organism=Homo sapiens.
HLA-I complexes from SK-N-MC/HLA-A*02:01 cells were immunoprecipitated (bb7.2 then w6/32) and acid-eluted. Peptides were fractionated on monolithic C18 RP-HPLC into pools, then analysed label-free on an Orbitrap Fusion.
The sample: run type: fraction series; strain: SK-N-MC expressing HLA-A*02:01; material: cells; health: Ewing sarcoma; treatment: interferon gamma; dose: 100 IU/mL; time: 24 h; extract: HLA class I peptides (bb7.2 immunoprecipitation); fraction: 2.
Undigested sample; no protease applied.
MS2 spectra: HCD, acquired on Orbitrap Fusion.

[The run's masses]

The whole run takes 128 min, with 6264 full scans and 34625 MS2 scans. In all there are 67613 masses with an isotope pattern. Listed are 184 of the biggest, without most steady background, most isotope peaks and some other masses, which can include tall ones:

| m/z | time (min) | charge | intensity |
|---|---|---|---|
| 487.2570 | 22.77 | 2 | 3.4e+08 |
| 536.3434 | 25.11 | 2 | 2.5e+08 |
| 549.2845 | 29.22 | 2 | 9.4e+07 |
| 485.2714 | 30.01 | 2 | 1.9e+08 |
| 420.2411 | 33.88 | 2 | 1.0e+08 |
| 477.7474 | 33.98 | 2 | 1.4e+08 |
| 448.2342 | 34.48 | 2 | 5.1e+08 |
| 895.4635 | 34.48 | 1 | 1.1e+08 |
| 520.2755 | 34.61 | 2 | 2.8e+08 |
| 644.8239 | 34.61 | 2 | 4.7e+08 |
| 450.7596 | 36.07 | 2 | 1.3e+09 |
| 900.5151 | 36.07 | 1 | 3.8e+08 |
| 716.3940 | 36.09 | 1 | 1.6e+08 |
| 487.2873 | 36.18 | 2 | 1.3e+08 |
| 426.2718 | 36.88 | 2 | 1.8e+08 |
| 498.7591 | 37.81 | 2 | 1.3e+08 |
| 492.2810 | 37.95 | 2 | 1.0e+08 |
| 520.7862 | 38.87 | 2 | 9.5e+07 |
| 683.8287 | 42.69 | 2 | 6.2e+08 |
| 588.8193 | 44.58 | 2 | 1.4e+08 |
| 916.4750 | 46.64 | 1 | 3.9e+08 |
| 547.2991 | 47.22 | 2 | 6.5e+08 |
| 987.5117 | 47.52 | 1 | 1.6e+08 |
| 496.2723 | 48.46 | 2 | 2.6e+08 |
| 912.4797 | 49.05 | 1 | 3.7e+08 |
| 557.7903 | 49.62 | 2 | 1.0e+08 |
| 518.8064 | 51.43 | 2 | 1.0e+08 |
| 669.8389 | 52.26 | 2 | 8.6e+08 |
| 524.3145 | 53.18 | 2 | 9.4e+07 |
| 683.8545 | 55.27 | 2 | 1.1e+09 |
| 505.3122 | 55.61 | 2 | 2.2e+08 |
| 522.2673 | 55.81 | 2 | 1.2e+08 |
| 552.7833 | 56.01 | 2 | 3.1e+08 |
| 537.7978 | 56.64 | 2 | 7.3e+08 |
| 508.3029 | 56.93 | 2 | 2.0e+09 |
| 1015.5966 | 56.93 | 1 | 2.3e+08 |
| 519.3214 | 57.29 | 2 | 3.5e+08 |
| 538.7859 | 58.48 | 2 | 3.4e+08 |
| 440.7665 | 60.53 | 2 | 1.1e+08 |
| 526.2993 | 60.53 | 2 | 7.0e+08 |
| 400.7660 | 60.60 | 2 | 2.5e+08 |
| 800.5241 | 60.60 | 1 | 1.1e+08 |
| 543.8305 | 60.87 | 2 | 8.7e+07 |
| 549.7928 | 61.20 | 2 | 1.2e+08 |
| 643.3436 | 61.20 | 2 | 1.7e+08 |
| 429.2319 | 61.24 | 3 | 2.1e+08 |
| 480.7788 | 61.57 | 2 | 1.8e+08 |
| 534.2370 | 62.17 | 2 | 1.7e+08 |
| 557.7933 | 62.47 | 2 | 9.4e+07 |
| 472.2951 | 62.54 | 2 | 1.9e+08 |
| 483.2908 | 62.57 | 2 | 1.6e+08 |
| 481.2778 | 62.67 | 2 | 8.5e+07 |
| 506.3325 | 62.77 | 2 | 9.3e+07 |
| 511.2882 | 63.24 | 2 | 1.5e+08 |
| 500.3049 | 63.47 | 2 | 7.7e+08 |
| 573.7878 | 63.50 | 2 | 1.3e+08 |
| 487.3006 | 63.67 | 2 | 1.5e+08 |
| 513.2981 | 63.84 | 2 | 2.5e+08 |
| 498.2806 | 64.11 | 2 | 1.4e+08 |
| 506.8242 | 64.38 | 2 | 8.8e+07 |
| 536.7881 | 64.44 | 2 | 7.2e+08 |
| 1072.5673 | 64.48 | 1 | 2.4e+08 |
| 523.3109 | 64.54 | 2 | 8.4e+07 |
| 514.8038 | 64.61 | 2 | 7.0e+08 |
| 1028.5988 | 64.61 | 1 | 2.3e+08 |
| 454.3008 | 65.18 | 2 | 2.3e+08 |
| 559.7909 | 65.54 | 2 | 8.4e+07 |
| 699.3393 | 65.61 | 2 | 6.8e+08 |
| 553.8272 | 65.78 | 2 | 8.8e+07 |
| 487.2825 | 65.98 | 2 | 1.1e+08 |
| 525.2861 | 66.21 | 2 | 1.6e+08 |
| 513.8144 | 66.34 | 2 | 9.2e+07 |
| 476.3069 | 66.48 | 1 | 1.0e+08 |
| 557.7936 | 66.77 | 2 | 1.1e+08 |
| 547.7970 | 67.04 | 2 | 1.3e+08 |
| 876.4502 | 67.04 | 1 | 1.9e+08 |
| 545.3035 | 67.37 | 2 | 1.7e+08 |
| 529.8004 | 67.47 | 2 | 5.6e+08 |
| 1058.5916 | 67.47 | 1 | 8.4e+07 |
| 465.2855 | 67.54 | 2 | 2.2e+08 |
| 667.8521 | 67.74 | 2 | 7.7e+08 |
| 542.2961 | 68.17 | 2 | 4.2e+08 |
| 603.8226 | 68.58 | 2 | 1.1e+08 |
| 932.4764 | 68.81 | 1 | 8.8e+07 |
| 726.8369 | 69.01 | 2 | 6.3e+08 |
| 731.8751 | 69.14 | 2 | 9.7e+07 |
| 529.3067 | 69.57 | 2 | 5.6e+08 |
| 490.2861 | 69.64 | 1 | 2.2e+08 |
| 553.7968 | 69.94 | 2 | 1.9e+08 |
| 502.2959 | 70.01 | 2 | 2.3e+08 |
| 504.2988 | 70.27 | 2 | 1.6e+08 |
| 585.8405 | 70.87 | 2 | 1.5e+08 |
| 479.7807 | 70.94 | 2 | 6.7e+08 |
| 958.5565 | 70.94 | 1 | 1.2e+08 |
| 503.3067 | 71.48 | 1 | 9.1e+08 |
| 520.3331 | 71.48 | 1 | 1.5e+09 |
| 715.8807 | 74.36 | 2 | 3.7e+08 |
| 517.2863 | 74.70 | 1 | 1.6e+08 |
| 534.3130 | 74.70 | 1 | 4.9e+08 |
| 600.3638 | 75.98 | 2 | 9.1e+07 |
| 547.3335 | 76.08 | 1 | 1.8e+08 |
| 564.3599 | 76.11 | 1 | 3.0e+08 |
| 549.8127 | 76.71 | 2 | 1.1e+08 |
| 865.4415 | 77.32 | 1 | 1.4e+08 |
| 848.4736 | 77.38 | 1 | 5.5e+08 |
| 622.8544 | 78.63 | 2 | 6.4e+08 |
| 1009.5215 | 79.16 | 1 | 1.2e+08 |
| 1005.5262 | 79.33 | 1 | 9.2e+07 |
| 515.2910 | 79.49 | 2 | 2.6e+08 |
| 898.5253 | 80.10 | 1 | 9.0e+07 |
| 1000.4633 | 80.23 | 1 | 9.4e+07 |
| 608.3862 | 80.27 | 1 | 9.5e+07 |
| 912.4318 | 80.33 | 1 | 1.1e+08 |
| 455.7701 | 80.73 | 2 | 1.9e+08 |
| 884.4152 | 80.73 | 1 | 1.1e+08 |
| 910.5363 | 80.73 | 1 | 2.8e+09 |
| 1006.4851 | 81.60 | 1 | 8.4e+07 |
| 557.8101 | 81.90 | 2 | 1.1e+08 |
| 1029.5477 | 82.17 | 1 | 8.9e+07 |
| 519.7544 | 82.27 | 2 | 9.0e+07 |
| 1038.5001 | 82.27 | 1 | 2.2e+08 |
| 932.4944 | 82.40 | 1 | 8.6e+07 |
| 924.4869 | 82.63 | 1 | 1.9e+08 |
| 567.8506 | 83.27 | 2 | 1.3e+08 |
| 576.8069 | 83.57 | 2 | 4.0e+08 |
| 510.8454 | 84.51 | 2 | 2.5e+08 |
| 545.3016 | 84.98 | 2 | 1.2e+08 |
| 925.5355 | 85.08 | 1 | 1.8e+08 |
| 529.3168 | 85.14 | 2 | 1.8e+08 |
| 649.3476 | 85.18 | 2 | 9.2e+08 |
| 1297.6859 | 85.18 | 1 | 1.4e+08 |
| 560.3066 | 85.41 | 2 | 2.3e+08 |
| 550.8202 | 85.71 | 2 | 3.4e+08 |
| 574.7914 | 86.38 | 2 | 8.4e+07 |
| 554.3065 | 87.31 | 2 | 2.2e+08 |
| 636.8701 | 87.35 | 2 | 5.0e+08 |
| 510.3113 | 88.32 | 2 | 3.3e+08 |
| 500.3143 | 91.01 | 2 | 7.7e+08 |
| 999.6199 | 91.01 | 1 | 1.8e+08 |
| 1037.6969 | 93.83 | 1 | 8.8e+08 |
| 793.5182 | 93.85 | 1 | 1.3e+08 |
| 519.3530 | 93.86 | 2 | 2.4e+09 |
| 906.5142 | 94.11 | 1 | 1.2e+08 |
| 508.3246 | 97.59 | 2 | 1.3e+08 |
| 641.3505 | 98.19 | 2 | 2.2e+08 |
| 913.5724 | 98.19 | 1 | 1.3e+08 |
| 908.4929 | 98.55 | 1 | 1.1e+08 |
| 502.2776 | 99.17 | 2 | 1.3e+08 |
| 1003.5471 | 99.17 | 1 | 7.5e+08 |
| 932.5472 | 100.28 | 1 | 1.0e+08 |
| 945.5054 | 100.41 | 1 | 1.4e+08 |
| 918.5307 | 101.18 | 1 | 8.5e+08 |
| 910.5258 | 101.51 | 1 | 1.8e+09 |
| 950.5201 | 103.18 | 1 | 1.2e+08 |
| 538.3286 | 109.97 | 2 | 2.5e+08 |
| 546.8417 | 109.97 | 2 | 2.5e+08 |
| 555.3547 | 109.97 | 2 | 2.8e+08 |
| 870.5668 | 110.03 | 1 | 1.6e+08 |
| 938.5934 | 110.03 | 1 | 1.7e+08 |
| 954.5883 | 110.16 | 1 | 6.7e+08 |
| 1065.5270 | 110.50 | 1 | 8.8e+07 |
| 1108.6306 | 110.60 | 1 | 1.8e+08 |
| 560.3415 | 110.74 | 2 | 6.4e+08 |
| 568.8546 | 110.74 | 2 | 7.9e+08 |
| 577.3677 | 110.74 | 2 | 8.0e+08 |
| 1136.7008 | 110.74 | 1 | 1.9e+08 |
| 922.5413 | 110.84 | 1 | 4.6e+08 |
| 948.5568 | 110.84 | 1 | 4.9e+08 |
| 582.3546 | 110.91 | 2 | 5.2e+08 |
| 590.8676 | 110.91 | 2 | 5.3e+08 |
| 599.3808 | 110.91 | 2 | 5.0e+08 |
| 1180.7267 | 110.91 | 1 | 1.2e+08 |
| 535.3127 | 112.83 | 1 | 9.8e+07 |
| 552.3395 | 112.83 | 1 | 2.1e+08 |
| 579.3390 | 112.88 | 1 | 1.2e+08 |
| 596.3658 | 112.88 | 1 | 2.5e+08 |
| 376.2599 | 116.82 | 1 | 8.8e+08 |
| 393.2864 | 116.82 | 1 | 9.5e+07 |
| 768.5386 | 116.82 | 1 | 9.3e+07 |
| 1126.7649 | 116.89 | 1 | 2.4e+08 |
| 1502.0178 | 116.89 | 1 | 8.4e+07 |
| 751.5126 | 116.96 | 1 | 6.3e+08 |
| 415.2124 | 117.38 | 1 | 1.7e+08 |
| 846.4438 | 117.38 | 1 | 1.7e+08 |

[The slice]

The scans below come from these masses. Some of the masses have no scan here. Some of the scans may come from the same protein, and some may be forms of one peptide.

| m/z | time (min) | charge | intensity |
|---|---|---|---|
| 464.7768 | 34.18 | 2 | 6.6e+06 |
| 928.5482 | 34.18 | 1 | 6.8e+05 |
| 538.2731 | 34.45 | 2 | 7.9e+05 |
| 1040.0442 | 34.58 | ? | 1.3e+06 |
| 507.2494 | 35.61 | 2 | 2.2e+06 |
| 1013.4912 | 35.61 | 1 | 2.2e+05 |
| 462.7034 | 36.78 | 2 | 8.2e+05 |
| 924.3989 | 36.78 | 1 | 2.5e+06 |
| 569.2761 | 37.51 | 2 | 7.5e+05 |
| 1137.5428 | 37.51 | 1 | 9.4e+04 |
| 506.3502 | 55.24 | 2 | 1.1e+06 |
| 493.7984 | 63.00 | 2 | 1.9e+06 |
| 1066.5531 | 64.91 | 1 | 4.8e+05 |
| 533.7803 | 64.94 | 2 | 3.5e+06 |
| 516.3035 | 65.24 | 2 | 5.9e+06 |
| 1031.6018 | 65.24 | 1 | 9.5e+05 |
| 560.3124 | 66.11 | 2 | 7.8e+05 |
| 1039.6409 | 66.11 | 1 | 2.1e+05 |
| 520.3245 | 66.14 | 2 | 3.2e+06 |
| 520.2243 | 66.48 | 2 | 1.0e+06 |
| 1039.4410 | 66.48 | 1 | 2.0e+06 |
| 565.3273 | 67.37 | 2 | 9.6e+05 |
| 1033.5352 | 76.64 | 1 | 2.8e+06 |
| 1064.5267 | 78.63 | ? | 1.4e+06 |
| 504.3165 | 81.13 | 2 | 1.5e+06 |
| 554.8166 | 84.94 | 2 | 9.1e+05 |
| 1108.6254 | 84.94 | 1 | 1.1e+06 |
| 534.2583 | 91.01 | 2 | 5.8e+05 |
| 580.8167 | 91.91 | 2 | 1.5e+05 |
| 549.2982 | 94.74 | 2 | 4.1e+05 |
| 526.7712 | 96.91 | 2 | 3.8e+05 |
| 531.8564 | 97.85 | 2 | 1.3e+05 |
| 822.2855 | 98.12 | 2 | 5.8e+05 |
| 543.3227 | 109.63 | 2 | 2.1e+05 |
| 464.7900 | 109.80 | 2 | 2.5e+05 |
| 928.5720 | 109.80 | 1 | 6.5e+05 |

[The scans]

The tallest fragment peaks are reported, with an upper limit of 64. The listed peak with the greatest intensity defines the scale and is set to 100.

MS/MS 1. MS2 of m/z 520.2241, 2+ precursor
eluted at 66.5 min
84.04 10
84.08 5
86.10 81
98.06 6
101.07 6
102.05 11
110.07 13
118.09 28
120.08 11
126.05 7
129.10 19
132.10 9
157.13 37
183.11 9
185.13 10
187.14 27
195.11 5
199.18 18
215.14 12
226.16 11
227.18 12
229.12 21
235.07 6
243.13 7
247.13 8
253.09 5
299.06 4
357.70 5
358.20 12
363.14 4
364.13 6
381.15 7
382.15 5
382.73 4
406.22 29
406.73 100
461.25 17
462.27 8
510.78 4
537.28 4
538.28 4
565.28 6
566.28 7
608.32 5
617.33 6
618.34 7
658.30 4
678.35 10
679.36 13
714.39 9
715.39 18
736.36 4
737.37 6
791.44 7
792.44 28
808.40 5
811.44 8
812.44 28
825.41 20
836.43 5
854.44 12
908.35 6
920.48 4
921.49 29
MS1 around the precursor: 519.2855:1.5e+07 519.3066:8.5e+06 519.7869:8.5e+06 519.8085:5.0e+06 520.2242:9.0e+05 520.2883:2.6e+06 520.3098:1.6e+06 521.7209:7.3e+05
Leading candidate: SM(+15.99)FPGENEL
Assignment confidence: 90%
From: RWD domain-containing protein 2B (RWDD2B, P57060)
Explained peaks:
mz,ion
84.04,imm E-H2O
86.10,imm L/I
102.05,imm E
120.08,imm F
132.10,y1
235.07,b2
243.13,y2-H2O
382.15,b3
658.30,y6
908.35,b8

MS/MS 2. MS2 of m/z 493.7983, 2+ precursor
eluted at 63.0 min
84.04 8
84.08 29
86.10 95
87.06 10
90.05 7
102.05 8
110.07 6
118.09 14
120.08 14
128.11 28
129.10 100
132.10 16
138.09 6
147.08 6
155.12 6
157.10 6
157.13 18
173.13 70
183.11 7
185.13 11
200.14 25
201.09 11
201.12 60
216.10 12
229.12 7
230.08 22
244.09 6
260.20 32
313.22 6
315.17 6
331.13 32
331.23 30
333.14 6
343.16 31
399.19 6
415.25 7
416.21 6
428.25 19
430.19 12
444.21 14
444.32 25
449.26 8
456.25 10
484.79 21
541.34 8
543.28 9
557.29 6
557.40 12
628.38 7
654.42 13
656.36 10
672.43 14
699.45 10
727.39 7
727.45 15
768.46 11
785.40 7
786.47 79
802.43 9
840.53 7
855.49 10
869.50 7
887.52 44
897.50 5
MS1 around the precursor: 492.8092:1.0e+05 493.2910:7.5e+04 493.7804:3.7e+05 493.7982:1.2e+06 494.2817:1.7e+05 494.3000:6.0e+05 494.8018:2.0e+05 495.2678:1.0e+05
Leading candidate: VTNDIIAKL
Assignment confidence: 99%
From: Centromere-associated protein E (CENPE, Q02224)
Explained peaks:
mz,ion
84.08,imm K-NH3
86.10,imm L/I
87.06,imm N
132.10,y1
173.13,a2
183.11,b2-H2O
200.14,internal AK
201.12,b2
216.10,internal TN
229.12,internal DI
230.08,internal ND
260.20,y2
315.17,b3
331.13,internal TND
331.23,y3
343.16,internal NDI
428.25,b8++
430.19,b4
444.21,internal TNDI
444.32,y4
456.25,internal NDII
484.79,prec-H2O++
543.28,b5
557.40,y5
654.42,y6-H2O
656.36,b6
672.43,y6
727.39,b7
768.46,y7-H2O
786.47,y7
855.49,b8
869.50,y8-H2O
887.52,y8
Looks chimeric with: ALKDLINEA, charge 2, m/z 493.78; its peaks: y1 90.05, b2 185.13, b3 313.22, y3 333.14, b5 541.34, y7 802.43, b8 897.50

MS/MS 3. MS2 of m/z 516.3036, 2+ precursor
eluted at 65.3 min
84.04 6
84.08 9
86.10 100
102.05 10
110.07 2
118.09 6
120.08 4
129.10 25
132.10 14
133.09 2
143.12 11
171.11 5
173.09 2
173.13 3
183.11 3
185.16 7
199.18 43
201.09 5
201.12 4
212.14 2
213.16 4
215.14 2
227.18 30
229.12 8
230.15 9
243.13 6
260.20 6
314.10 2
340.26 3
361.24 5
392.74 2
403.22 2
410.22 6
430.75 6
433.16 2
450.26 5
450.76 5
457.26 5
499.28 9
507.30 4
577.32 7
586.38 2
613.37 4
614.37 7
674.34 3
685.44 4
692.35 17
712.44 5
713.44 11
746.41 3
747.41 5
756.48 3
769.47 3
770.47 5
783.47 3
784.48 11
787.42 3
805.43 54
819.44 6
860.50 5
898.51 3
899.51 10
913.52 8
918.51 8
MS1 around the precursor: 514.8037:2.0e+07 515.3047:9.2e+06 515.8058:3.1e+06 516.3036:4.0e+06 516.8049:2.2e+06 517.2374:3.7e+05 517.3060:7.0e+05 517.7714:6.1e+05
Leading candidate: LLLDSETKL
Assignment confidence: 99%
From: NEDD4-binding protein 2 (N4BP2, Q86UW6)
Explained peaks:
mz,ion
84.04,imm E-H2O
84.08,imm K-NH3
86.10,imm L/I
102.05,imm E
132.10,y1
199.18,a2
201.12,internal LD-CO
212.14,internal TK-H2O
227.18,b2
229.12,internal LD
230.15,internal TK
260.20,y2
340.26,b3
361.24,y3
403.22,y7++
433.16,internal DSET
450.76,b8++
507.30,prec-H2O++
577.32,y5
674.34,y6-H2O
692.35,y6
787.42,y7-H2O
805.43,y7
918.51,y8

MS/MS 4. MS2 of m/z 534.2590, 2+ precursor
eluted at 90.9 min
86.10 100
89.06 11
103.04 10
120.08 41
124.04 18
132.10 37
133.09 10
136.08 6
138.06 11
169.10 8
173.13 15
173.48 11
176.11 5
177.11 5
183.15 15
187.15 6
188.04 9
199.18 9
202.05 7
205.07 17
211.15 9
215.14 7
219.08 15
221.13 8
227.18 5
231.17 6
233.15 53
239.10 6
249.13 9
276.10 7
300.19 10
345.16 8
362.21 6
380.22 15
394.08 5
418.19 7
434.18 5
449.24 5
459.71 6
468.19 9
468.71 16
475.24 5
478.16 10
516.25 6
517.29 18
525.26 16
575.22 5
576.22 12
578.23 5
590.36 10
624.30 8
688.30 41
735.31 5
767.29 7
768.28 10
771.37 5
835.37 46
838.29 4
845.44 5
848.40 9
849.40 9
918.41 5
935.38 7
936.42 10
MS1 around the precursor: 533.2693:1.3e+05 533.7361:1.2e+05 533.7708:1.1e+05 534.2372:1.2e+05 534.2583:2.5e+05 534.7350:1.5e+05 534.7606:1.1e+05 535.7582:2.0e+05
Leading candidate: GM(+15.99)ASDPIFTL
Assignment confidence: 99%
From: Solute carrier family 22 member 17 (SLC22A17, Q8WUG5)
Explained peaks:
mz,ion
86.10,imm L/I
120.08,imm F
132.10,y1
183.15,internal PI-CO
205.07,b2
211.15,internal PI
215.14,y2-H2O
219.08,internal M(+15.99)A
221.13,internal FT-CO
233.15,y2
249.13,internal FT
276.10,b3
362.21,y3-H2O
380.22,y3
478.16,b5
525.26,prec-H2O++
575.22,b6
590.36,y5
624.30,b7-CH4SO
688.30,b7
771.37,b8-CH4SO
835.37,b8
845.44,y8-H2O
918.41,b9-H2O
936.42,b9

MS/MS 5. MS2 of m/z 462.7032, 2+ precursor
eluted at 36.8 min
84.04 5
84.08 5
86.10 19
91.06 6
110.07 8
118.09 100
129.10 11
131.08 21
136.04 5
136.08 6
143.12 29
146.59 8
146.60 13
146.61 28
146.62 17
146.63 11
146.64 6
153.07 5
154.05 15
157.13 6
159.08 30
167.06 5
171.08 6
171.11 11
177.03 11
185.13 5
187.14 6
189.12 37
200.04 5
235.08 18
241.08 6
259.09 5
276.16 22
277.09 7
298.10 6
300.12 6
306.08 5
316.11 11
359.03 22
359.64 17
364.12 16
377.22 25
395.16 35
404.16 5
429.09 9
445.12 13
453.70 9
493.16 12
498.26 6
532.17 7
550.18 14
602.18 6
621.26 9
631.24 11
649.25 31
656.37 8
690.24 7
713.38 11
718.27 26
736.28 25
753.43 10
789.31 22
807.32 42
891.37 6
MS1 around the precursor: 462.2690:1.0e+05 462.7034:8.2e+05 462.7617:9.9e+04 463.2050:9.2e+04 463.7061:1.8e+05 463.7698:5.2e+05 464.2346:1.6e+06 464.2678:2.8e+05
Leading candidate: SM(+15.99)EEGVSAV
Assignment confidence: 99%
From: V-type proton ATPase 116 kDa subunit a 3 (TCIRG1, Q13488)
Explained peaks:
mz,ion
84.04,imm E-H2O
118.09,y1
131.08,internal SA-CO
159.08,internal SA
171.08,b2-CH4SO
171.11,y2-H2O
189.12,y2
235.08,b2
241.08,internal EE-H2O
259.09,internal EE
276.16,y3
277.09,internal M(+15.99)E
298.10,internal EEG-H2O
300.12,b3-CH4SO
316.11,internal EEG
364.12,b3
453.70,prec-H2O++
493.16,b4
532.17,b5-H2O
550.18,b5
621.26,a6
631.24,b6-H2O
649.25,b6
718.27,b7-H2O
736.28,b7
789.31,b8-H2O
807.32,b8

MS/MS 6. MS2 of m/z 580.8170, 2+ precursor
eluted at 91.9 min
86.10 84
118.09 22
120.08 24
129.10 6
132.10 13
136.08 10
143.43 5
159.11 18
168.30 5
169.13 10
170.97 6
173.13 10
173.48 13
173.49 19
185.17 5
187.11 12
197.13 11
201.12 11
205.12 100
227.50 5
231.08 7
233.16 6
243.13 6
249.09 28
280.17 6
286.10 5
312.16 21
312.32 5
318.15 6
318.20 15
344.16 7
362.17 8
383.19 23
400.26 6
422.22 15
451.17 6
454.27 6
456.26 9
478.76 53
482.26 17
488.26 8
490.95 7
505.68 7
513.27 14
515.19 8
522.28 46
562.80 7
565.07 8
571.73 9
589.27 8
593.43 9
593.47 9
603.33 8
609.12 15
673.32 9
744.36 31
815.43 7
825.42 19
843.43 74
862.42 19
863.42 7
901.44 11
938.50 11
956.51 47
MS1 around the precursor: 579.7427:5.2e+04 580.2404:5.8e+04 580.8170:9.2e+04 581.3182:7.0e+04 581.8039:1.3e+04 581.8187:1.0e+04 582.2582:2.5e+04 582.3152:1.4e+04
Leading candidate: M(+15.99)TLPVDAVISV
Assignment confidence: 99%
From: Ufm1-specific protease 2 (UFSP2, Q9NUQ7)
Explained peaks:
mz,ion
86.10,imm L/I
118.09,y1
169.13,internal PV-CO
173.13,internal IS-CO
187.11,y2-H2O
197.13,internal PV
201.12,internal IS
205.12,y2
231.08,b2-H2O
249.09,b2
312.16,internal PVD
318.20,y3
344.16,b3-H2O
362.17,b3
383.19,internal PVDA
482.26,internal PVDAV
673.32,b6
744.36,b7
815.43,a8
825.42,b8-H2O
843.43,b8
938.50,b9-H2O
956.51,b9

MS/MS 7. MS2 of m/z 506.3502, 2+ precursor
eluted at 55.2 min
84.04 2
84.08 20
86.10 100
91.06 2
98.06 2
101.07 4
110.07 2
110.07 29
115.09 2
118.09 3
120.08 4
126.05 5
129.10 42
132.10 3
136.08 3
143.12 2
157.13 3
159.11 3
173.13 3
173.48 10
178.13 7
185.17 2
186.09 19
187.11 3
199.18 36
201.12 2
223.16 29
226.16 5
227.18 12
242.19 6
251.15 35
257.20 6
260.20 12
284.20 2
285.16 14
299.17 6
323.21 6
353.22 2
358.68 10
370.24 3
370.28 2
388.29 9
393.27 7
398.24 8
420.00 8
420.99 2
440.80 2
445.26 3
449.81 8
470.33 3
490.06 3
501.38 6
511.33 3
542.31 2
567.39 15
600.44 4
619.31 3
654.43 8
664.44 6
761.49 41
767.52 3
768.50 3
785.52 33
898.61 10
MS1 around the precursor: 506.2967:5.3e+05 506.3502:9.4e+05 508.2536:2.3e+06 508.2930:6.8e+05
Leading candidate: ILGQVIKKL
Assignment confidence: 99%
From: Centromere-associated protein E (CENPE, Q02224)
Explained peaks:
mz,ion
84.04,imm Q-NH3
84.08,imm K-NH3
86.10,imm L/I
101.07,imm Q
132.10,y1
199.18,a2
227.18,b2
242.19,y2-H2O
260.20,y2
284.20,b3
285.16,internal GQV
299.17,internal LGQ
370.28,y3-H2O
388.29,y3
393.27,y7++
398.24,internal LGQV
440.80,b8++
449.81,y8++
501.38,y4
511.33,b5
600.44,y5
768.50,y7-NH3
785.52,y7
898.61,y8
Looks chimeric with: HLPPPPKLL, charge 2, m/z 506.32; its peaks: b2 251.15, b4 445.26, y4 470.33, b5 542.31, y5 567.39, y6 664.44, y7 761.49

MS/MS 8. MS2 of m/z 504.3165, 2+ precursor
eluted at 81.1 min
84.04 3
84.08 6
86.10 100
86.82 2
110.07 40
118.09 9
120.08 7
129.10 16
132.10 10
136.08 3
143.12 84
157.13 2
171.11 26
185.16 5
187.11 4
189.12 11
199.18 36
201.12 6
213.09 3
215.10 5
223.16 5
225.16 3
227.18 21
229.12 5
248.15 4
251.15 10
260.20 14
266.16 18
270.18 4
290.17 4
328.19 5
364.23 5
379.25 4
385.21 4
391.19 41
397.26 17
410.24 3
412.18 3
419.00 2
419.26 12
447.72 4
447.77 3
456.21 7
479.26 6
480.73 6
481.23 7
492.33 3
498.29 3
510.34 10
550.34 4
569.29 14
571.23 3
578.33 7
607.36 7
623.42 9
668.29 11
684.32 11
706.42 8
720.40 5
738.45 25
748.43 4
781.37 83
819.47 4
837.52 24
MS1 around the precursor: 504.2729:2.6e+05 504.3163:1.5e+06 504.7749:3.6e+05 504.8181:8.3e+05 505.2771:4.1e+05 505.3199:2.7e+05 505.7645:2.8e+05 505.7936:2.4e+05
Leading candidate: GIVDILHKL
Assignment confidence: 99%
From: Armadillo repeat-containing protein 8 (ARMC8, Q8IUR7)
Explained peaks:
mz,ion
84.08,imm K-NH3
86.10,imm L/I
110.07,imm H
132.10,y1
143.12,a2
171.11,b2
187.11,internal VD-CO
199.18,internal IL-CO
201.12,internal DI-CO
215.10,internal VD
223.16,internal LH-CO
227.18,internal IL
229.12,internal DI
251.15,internal LH
260.20,y2
266.16,internal HK
270.18,b3
328.19,internal IVD
364.23,internal ILH
379.25,y3-H2O
385.21,b4
397.26,y3
419.26,y7++
479.26,internal DILH
492.33,y4-H2O
498.29,b5
510.34,y4
623.42,y5
738.45,y6
748.43,b7
837.52,y7

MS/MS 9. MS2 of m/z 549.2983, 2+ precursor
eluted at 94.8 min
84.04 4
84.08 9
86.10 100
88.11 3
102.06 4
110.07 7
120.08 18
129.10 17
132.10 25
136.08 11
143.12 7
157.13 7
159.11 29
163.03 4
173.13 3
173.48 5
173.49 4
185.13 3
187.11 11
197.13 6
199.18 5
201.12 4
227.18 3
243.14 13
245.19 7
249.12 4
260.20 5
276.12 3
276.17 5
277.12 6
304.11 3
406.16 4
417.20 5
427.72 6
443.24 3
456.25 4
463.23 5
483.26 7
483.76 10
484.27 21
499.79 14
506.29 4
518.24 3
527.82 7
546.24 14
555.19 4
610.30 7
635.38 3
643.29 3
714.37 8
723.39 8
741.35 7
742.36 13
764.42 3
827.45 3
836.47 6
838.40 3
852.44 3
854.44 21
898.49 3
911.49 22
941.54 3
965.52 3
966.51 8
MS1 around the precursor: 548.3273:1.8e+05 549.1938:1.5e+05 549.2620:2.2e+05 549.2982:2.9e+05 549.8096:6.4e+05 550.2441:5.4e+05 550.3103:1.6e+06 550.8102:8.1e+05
Leading candidate: SVFEEVFKL
Assignment confidence: 99%
From: Importin-4 (IPO4, Q8TEX9)
Explained peaks:
mz,ion
84.04,imm E-H2O
84.08,imm K-NH3
86.10,imm L/I
102.06,imm E
120.08,imm F
132.10,y1
159.11,a2
187.11,b2
249.12,internal FE-CO
260.20,y2
276.17,internal FK
277.12,internal FE
406.16,internal FEE
456.25,y7++
635.38,y5
764.42,y6
838.40,b7
911.49,y7
Looks chimeric with: PLHDFILEL, charge 2, m/z 548.81; its peaks: b4 463.23, b5 610.30, b6 723.39, b7 836.47, b8 965.52

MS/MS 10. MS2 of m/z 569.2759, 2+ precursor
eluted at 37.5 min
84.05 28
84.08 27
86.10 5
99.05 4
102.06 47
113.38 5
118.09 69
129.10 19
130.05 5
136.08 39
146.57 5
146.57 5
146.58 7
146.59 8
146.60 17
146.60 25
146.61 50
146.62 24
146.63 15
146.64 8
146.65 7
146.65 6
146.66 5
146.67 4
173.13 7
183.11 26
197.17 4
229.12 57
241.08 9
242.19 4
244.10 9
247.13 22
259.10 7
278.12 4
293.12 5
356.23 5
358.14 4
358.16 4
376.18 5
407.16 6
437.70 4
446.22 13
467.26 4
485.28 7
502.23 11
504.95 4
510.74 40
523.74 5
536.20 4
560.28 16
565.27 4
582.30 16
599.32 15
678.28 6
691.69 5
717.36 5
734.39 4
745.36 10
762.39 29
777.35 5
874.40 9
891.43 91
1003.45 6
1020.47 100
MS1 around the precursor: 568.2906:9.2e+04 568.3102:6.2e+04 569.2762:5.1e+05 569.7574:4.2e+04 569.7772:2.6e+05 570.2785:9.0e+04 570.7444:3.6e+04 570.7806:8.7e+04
Leading candidate: KLNENYEEV
Assignment confidence: 99%
From: Centromere-associated protein E (CENPE, Q02224)
Explained peaks:
mz,ion
84.05,imm E-H2O
84.08,imm K-NH3
86.10,imm L/I
102.06,imm E
118.09,y1
136.08,imm Y
229.12,y2-H2O
241.08,internal EE-H2O
242.19,b2
244.10,internal NE
247.13,y2
259.10,internal EE
278.12,internal NY
293.12,internal YE
356.23,b3
358.14,internal NEN
358.16,y3-H2O
376.18,y3
407.16,internal ENY
437.70,b7-NH3++
446.22,b7++
467.26,b4-H2O
485.28,b4
502.23,b8-NH3++
510.74,b8++
536.20,internal ENYE
560.28,prec-H2O++
582.30,b5-NH3
599.32,b5
734.39,a6
745.36,b6-NH3
762.39,b6
874.40,b7-NH3
891.43,b7
1003.45,b8-NH3
1020.47,b8

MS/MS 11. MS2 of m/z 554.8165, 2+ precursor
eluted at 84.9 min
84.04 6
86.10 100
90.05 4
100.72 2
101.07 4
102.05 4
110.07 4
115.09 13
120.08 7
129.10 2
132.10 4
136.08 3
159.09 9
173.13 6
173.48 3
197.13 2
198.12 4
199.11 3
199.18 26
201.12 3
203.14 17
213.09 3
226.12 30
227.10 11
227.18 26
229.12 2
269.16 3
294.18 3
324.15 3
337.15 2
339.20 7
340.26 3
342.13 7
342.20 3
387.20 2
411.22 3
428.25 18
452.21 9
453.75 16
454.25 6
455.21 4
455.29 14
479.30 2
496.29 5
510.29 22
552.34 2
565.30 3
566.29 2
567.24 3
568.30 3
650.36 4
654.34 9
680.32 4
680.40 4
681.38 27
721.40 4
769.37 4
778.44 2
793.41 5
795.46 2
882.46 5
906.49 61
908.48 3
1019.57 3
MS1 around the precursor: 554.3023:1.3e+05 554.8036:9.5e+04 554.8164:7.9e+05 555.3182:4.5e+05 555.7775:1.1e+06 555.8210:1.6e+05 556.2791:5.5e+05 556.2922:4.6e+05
Leading candidate: LLIDPEPQIA
Assignment confidence: 99%
From: Condensin complex subunit 1 (NCAPD2, Q15021)
Explained peaks:
mz,ion
84.04,imm E-H2O
86.10,imm L/I
90.05,y1
101.07,imm Q
102.05,imm E
198.12,internal PQ-CO
199.11,internal PE-CO
199.18,a2
201.12,internal ID-CO
203.14,y2
213.09,internal DP
226.12,internal PQ
227.10,internal PE
227.18,b2
229.12,internal ID
324.15,internal PEP
339.20,internal PQI
340.26,b3
342.13,internal DPE
342.20,internal LID
411.22,y4-NH3
428.25,y4
452.21,internal PEPQ
455.21,internal IDPE
455.29,b4
552.34,b5
565.30,internal PEPQI
654.34,y6
681.38,b6
769.37,y7
778.44,b7
882.46,y8
906.49,b8
1019.57,b9

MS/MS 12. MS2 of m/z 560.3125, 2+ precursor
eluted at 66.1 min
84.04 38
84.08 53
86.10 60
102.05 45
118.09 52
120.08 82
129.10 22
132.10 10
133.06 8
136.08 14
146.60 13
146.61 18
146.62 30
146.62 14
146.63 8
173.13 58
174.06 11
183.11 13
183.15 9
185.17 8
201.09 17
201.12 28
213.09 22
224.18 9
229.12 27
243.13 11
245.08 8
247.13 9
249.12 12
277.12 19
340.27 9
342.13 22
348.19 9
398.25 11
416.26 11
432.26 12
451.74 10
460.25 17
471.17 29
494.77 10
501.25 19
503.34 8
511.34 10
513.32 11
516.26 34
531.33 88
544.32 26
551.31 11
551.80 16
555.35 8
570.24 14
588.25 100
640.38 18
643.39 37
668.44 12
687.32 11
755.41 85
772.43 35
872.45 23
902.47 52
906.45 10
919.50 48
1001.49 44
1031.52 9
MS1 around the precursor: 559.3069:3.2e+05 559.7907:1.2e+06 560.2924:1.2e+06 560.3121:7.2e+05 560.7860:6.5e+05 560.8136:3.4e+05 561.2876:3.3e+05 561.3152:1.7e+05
Leading candidate: SLFEVQRQL
Assignment confidence: 99%
From: Rootletin (CROCC, Q5TZA2)
Explained peaks:
mz,ion
84.04,imm E-H2O
86.10,imm L/I
102.05,imm E
120.08,imm F
132.10,y1
173.13,a2
183.11,b2-H2O
201.12,b2
243.13,y2-NH3
348.19,b3
416.26,y3
451.74,y7-NH3++
460.25,y7++
494.77,b8++
544.32,y4
551.31,prec-H2O++
551.80,prec-NH3++
643.39,y5
755.41,y6-NH3
772.43,y6
902.47,y7-NH3
919.50,y7
Looks chimeric with: RLQIEDFEA, charge 2, m/z 560.79; its peaks: b3 398.25, b4 511.34, b5 640.38, b8 1031.52

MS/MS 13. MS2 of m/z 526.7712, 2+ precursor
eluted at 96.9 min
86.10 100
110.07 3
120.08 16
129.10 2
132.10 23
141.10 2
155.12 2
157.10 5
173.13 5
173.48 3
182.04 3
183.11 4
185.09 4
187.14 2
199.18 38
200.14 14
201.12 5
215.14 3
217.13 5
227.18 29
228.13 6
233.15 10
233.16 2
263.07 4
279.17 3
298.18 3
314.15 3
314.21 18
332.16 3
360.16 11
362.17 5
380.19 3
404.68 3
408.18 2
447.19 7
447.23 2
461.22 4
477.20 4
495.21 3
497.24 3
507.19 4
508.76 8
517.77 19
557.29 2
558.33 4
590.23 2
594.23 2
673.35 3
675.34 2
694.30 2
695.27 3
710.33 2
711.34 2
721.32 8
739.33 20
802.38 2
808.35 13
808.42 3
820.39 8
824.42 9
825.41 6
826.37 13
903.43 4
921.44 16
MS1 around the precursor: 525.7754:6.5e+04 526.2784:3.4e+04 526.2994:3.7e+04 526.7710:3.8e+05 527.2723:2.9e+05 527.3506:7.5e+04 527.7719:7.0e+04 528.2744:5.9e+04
Leading candidate: SLMDIYPTL
Assignment confidence: 70%
Alternative assignments: SLMDIPYTL (5%)
Two adjacent residues could be the other way round.
From: Arylsulfatase H (ARSH, Q5FYA8), if the peptide is right
Explained peaks for the first candidate:
mz,ion
86.10,imm L/I
132.10,y1
173.13,a2
183.11,b2-H2O
201.12,b2
215.14,y2-H2O
233.15,y2
314.15,b3-H2O
332.16,b3
360.16,internal LMD
447.19,b4
517.77,prec-H2O++
802.38,b7-H2O
820.39,b7
903.43,b8-H2O
921.44,b8

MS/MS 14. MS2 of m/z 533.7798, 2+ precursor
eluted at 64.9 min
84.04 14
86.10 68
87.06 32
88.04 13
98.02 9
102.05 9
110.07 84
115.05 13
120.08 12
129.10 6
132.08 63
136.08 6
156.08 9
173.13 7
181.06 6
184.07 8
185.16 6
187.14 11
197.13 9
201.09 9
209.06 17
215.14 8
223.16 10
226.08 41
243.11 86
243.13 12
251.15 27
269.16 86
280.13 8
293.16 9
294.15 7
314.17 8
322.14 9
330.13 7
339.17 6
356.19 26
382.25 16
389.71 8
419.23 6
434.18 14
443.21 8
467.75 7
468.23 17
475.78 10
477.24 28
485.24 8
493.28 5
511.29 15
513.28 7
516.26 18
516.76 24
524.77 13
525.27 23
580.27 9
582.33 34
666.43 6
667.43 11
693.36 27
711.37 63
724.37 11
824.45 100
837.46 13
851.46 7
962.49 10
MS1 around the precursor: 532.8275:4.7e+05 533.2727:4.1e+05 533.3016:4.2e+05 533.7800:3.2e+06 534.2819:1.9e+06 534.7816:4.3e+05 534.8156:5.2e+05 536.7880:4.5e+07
Leading candidate: NQLEAEIHL
Assignment confidence: 99%
From: Golgi-associated PDZ and coiled-coil motif-containing protein (GOPC, Q9HD26)
Explained peaks:
mz,ion
84.04,imm E-H2O
86.10,imm L/I
87.06,a1
102.05,imm E
110.07,imm H
201.09,internal EA
215.14,internal LE-CO
226.08,b2-NH3
243.11,b2
243.13,internal LE
251.15,y2-H2O
269.16,y2
314.17,internal LEA
330.13,internal EAE
339.17,b3-NH3
356.19,b3
382.25,y3
443.21,internal LEAE
467.75,y8-H2O++
468.23,b8++
485.24,b4
493.28,y4-H2O
511.29,y4
524.77,prec-H2O++
525.27,prec-NH3++
582.33,y5
693.36,y6-H2O
711.37,y6
824.45,y7

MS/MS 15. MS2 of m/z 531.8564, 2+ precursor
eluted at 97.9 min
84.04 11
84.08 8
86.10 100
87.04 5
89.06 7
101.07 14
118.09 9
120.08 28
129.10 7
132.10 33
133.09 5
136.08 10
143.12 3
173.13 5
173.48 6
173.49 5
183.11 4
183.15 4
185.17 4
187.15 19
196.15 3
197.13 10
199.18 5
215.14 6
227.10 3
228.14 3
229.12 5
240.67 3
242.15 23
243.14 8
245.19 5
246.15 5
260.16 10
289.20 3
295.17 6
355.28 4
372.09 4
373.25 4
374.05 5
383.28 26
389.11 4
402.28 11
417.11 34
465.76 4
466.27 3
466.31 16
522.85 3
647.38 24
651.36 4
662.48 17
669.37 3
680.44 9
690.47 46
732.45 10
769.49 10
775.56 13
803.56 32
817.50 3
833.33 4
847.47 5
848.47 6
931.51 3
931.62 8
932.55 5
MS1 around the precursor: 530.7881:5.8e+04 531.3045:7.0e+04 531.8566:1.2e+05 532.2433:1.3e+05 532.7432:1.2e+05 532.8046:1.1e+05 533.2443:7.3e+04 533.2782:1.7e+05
Leading candidate: RLLPPLLQI
Assignment confidence: 99%
From: Importin-4 (IPO4, Q8TEX9)
Explained peaks:
mz,ion
84.04,imm Q-NH3
86.10,imm L/I
101.07,imm Q
132.10,y1
240.67,b4++
242.15,y2-H2O
243.14,y2-NH3
260.16,y2
289.20,b5++
355.28,a3
373.25,y3
383.28,b3
402.28,b7++
466.31,b8++
522.85,prec-H2O++
662.48,a6
680.44,y6
690.47,b6
775.56,a7
803.56,b7
931.62,b8

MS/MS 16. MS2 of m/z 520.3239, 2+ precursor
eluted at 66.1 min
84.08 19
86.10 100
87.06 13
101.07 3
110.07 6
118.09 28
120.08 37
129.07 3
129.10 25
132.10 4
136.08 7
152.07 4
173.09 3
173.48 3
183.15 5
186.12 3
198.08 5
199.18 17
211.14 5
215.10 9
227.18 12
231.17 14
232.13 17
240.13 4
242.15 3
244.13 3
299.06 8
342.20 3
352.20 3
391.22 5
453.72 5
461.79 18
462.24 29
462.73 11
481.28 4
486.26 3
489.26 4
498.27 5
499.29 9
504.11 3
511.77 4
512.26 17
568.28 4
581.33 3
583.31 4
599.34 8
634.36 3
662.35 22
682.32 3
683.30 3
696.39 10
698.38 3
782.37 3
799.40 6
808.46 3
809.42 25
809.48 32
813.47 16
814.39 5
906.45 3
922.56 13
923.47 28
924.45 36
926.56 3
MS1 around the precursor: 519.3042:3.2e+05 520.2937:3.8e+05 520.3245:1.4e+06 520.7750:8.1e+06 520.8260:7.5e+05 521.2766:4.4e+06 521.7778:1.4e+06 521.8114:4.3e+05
Leading candidate: ILDKEPIIV
Assignment confidence: 99%
From: Membrane-associated guanylate kinase, WW and PDZ domain-containing protein 1 (MAGI1, Q96QZ7)
Explained peaks:
mz,ion
84.08,imm K-NH3
86.10,imm L/I
118.09,y1
199.18,a2
227.18,b2
231.17,y2
342.20,b3
461.79,b8++
486.26,internal LDKE
581.33,b5-H2O
599.34,b5
696.39,b6
809.48,b7
813.47,y7
922.56,b8
926.56,y8
Looks chimeric with: AGIKEYFNV, charge 2, m/z 520.77; its peaks: b2 129.07, y2 232.13, b3 242.15, b5 499.29, b6 662.35, y6 799.40, b7 809.42, b8 923.47

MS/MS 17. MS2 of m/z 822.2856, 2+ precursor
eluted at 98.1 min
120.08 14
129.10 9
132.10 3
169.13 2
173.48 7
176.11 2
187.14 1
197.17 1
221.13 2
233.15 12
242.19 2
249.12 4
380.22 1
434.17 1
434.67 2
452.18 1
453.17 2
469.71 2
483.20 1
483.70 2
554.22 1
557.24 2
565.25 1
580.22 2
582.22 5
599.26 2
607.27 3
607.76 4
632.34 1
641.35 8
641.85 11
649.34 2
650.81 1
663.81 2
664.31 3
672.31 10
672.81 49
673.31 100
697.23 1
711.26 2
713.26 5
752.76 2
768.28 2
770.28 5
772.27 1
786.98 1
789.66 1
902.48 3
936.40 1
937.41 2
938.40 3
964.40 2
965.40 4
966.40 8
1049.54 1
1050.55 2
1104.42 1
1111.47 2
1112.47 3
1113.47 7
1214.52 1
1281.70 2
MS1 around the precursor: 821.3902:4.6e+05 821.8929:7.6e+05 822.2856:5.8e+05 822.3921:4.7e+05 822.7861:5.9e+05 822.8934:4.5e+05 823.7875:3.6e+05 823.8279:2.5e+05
Leading candidate: no peptide assigned

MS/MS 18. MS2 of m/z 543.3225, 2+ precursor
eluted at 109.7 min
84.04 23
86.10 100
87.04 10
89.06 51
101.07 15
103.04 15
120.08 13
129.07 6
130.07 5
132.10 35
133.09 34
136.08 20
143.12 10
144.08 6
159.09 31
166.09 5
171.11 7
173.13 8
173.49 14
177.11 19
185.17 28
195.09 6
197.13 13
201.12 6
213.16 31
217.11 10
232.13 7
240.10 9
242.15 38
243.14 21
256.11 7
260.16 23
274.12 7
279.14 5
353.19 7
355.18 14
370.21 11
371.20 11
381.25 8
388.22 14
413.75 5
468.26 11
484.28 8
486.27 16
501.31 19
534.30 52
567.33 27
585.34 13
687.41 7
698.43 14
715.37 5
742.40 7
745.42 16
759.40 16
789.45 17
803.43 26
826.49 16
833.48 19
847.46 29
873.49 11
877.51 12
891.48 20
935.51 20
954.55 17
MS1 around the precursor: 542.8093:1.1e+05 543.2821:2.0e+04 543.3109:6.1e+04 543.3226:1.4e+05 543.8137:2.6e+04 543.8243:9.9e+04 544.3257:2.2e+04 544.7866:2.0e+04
Leading candidate: VLWSVLQQI
Assignment confidence: 99%
From: Aminoacyl tRNA synthase complex-interacting multifunctional protein 2 (AIMP2, Q13155)
Explained peaks:
mz,ion
84.04,imm Q-NH3
86.10,imm L/I
101.07,imm Q
132.10,y1
159.09,imm W
185.17,a2
213.16,b2
242.15,y2-H2O
243.14,y2-NH3
256.11,internal WS-H2O
260.16,y2
274.12,internal WS
370.21,y3-H2O
371.20,y3-NH3
388.22,y3
468.26,b4-H2O
484.28,y4-NH3
486.27,b4
501.31,y4
567.33,b5-H2O
585.34,b5
687.41,y6
698.43,b6
826.49,b7
873.49,y7
954.55,b8

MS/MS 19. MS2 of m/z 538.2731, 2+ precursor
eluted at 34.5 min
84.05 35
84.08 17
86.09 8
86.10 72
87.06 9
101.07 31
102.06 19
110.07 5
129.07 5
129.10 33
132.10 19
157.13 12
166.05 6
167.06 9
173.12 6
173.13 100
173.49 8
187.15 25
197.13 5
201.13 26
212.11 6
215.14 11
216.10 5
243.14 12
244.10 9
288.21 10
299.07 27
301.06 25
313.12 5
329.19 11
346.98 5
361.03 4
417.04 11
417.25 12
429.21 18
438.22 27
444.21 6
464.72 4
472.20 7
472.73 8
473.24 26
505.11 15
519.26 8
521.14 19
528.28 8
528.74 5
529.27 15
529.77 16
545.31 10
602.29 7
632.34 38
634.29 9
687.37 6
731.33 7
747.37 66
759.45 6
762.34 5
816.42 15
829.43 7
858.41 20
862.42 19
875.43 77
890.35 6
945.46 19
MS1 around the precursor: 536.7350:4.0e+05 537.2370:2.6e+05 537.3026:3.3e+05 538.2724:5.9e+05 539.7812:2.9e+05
Leading candidate: SLQDSQERL
Assignment confidence: 99%
From: Protein FAM184A (FAM184A, Q8NB25)
Explained peaks:
mz,ion
84.05,imm E-H2O
86.10,imm L/I
101.07,imm Q
102.06,imm E
132.10,y1
173.13,a2
201.13,b2
216.10,internal SQ
244.10,internal QD
288.21,y2
329.19,b3
417.25,y3
429.21,y7-H2O++
438.22,y7++
444.21,b4
472.73,b8++
528.28,y4-NH3
529.27,prec-H2O++
529.77,prec-H2O++ iso1
545.31,y4
632.34,y5
747.37,y6
858.41,y7-NH3
875.43,y7
Looks chimeric with: TLKETNEEL, charge 2, m/z 538.78; its peaks: b2 215.14, b6 687.37, b7 816.42, y7 862.42, b8 945.46

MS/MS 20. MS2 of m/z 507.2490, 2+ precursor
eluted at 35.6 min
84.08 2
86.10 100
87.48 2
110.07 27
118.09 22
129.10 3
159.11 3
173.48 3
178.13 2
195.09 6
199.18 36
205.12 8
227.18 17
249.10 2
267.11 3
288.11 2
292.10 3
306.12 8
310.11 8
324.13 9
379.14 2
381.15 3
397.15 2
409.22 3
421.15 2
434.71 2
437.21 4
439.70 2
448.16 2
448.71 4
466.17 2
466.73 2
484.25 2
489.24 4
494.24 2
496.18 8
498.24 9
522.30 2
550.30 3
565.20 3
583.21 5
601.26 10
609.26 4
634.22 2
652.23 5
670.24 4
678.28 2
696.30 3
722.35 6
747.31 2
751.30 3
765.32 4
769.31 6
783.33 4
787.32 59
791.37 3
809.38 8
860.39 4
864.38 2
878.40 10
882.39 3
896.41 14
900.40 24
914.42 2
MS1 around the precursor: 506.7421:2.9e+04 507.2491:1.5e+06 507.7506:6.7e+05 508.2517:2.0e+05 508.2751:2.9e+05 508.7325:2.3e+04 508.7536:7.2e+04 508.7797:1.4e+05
Leading candidate: ILGEHGDSSV
Assignment confidence: 85%
Alternative assignments: IIGEHGDSSV (10%)
I/L variants: identical fragment masses.
From: L-lactate dehydrogenase B chain (LDHB, P07195) (or a close relative)
Explained peaks for the first candidate:
mz,ion
86.10,imm L/I
110.07,imm H
118.09,y1
195.09,internal HG
199.18,a2
205.12,y2
227.18,b2
249.10,internal EH-H2O
267.11,internal EH
306.12,internal GEH-H2O
310.11,internal HGD
324.13,internal GEH
381.15,internal GEHG
397.15,internal HGDS
437.21,internal LGEH
439.70,b9-H2O++
448.71,b9++
498.24,prec-H2O++
522.30,a5
550.30,b5
601.26,y6
722.35,b7
769.31,y8-H2O
787.32,y8
791.37,b8-H2O
809.38,b8
878.40,b9-H2O
882.39,y9-H2O
896.41,b9
900.40,y9

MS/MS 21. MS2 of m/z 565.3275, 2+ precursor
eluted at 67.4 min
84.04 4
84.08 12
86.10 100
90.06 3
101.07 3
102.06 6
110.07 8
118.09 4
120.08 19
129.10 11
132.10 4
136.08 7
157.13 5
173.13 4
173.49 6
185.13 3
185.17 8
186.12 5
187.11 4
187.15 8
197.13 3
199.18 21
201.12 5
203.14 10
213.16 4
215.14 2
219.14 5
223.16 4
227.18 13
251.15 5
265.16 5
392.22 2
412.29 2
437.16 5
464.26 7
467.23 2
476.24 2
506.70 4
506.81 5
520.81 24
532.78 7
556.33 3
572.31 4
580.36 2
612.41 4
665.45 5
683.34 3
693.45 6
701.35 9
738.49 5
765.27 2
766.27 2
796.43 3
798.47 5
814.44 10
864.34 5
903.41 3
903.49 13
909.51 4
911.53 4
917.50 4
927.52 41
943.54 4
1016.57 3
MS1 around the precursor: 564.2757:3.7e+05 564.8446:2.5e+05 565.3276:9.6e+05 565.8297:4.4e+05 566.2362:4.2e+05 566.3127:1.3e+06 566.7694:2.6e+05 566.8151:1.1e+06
Leading candidate: ILGKSLADELA
Assignment confidence: 99%
From: L-lactate dehydrogenase B chain (LDHB, P07195)
Explained peaks:
mz,ion
84.04,imm E-H2O
84.08,imm K-NH3
86.10,imm L/I
90.06,y1
102.06,imm E
173.13,internal SL-CO
185.13,y2-H2O
186.12,internal GK
199.18,a2
201.12,internal SL
203.14,y2
227.18,b2
412.29,b4
464.26,b9++
520.81,b10++
556.33,prec-H2O++
612.41,b6
798.47,b8
903.49,y9
909.51,b9-H2O
927.52,b9
1016.57,y10

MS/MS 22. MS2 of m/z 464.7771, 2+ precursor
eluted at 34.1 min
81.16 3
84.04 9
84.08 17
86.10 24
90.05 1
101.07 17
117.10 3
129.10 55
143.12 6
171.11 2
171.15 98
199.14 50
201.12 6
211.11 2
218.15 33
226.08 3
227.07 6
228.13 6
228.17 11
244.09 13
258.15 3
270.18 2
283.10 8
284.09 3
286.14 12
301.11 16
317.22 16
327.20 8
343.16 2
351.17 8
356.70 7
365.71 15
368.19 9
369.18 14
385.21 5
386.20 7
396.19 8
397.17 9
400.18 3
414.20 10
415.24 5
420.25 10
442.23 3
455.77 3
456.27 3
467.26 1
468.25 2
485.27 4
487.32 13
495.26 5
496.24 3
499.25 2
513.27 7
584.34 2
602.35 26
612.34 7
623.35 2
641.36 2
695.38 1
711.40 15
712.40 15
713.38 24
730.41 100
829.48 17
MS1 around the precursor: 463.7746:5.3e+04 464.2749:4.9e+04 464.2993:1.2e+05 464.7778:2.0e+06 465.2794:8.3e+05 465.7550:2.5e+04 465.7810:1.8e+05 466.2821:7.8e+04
Leading candidate: VVQDGIVKA
Assignment confidence: 99%
From: Peroxiredoxin-5, mitochondrial (PRDX5, P30044)
Explained peaks:
mz,ion
84.04,imm Q-NH3
84.08,imm K-NH3
86.10,imm L/I
90.05,y1
101.07,imm Q
143.12,internal GI-CO
171.11,internal GI
171.15,a2
199.14,b2
201.12,y2-NH3
218.15,y2
228.13,internal VQ
228.17,internal VK
244.09,internal QD
270.18,internal GIV
286.14,internal DGI
301.11,internal QDG
317.22,y3
327.20,b3
343.16,internal VQD
356.70,y7-H2O++
365.71,y7++
385.21,internal DGIV
400.18,internal VQDG
414.20,internal QDGI
415.24,y8++
420.25,b8++
442.23,b4
455.77,prec-H2O++
456.27,prec-NH3++
487.32,y5
499.25,b5
584.34,y6-H2O
602.35,y6
612.34,b6
711.40,b7
712.40,y7-H2O
713.38,y7-NH3
730.41,y7
829.48,y8

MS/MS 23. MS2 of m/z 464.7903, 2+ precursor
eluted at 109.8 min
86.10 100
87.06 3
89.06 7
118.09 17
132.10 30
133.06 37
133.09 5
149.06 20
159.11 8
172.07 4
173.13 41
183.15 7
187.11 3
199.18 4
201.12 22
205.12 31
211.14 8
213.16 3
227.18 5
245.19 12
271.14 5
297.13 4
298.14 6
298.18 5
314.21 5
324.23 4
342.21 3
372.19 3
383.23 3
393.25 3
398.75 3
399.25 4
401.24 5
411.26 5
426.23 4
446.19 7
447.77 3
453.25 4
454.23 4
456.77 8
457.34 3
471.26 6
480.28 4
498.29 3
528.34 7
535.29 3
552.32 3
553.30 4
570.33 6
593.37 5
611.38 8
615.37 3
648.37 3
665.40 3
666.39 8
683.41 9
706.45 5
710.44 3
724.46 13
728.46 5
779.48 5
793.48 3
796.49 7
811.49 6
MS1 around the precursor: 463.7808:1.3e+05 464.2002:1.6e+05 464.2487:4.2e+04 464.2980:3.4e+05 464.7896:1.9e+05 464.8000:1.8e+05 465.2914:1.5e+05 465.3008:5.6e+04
Leading candidate: SLLSPLLSV
Assignment confidence: 99%
From: Succinate dehydrogenase assembly factor 2, mitochondrial (SDHAF2, Q9NX18)
Explained peaks:
mz,ion
86.10,imm L/I
118.09,y1
173.13,a2
183.15,internal PL-CO
187.11,y2-H2O
199.18,internal LL-CO
201.12,b2
205.12,y2
211.14,internal PL
227.18,internal LL
298.18,internal LSP
314.21,b3
324.23,internal PLL
383.23,b4-H2O
401.24,b4
411.26,internal LLSP
480.28,b5-H2O
498.29,b5
528.34,y5
593.37,b6-H2O
611.38,b6
615.37,y6
706.45,b7-H2O
710.44,y7-H2O
724.46,b7
728.46,y7
793.48,b8-H2O
811.49,b8

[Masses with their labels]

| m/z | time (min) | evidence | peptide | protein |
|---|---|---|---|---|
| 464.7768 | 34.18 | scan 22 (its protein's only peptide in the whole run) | VVQDGIVKA | PRDX5 (rests on one peptide) |
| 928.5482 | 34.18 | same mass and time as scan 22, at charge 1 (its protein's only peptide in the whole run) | VVQDGIVKA | PRDX5 (rests on one peptide) |
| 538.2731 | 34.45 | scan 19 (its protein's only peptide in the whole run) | SLQDSQERL | FAM184A (rests on one peptide) |
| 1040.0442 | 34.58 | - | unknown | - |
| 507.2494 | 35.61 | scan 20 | ILGEHGDSSV | LDHB (or a close relative) |
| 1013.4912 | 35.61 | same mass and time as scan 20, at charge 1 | ILGEHGDSSV | LDHB (or a close relative) |
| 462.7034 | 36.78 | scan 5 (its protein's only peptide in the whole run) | SM(+15.99)EEGVSAV | TCIRG1 (rests on one peptide) |
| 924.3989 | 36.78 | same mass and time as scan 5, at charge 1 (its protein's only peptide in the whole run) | SM(+15.99)EEGVSAV | TCIRG1 (rests on one peptide) |
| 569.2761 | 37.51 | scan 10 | KLNENYEEV | CENPE |
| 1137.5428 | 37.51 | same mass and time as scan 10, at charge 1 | KLNENYEEV | CENPE |
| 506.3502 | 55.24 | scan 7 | ILGQVIKKL | CENPE |
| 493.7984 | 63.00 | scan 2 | VTNDIIAKL | CENPE |
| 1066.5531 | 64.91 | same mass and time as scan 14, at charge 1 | NQLEAEIHL | GOPC |
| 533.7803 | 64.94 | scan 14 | NQLEAEIHL | GOPC |
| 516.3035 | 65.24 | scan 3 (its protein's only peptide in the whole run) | LLLDSETKL | N4BP2 (rests on one peptide) |
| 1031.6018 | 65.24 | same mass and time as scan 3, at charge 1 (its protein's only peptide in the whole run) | LLLDSETKL | N4BP2 (rests on one peptide) |
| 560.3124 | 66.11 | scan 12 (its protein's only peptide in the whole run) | SLFEVQRQL | CROCC (rests on one peptide) |
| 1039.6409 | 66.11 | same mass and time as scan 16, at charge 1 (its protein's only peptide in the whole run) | ILDKEPIIV | MAGI1 (rests on one peptide) |
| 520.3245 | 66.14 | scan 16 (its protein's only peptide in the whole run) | ILDKEPIIV | MAGI1 (rests on one peptide) |
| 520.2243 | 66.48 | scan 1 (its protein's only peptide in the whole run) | SM(+15.99)FPGENEL | RWDD2B (rests on one peptide) |
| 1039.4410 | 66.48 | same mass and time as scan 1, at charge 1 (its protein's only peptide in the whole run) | SM(+15.99)FPGENEL | RWDD2B (rests on one peptide) |
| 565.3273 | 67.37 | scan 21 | ILGKSLADELA | LDHB |
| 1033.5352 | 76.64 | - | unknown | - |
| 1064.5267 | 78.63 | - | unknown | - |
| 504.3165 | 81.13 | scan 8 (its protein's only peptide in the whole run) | GIVDILHKL | ARMC8 (rests on one peptide) |
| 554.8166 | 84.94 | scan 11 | LLIDPEPQIA | NCAPD2 |
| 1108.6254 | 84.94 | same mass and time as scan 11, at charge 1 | LLIDPEPQIA | NCAPD2 |
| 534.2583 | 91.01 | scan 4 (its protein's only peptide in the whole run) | GM(+15.99)ASDPIFTL | SLC22A17 (rests on one peptide) |
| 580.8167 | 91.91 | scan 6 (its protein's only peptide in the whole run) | M(+15.99)TLPVDAVISV | UFSP2 (rests on one peptide) |
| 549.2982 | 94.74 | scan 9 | SVFEEVFKL | IPO4 |
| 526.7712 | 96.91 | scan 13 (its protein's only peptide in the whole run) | SLMDIYPTL (uncertain) | ARSH, if the peptide is right (rests on one peptide) |
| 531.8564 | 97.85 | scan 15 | RLLPPLLQI | IPO4 |
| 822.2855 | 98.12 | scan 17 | unknown | - |
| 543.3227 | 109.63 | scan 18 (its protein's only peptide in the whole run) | VLWSVLQQI | AIMP2 (rests on one peptide) |
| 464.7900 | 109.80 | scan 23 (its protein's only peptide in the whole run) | SLLSPLLSV | SDHAF2 (rests on one peptide) |
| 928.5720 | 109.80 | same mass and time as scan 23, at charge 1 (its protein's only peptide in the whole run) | SLLSPLLSV | SDHAF2 (rests on one peptide) |

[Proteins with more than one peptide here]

- Scans 2, 7 and 10: 3 peptides of Centromere-associated protein E (CENPE, Q02224). These scans cover residues 264-272, 1187-1195 and 2413-2421 of its 2701 residues.
- Scans 9 and 15: 2 peptides of Importin-4 (IPO4, Q8TEX9). These scans cover residues 390-398 and 697-705 of its 1081 residues.
- Scans 20 and 21: 2 peptides of L-lactate dehydrogenase B chain (LDHB, P07195). These scans cover residues 40-50 and 190-199 of its 334 residues. 1 of the peptides could also come from a close relative.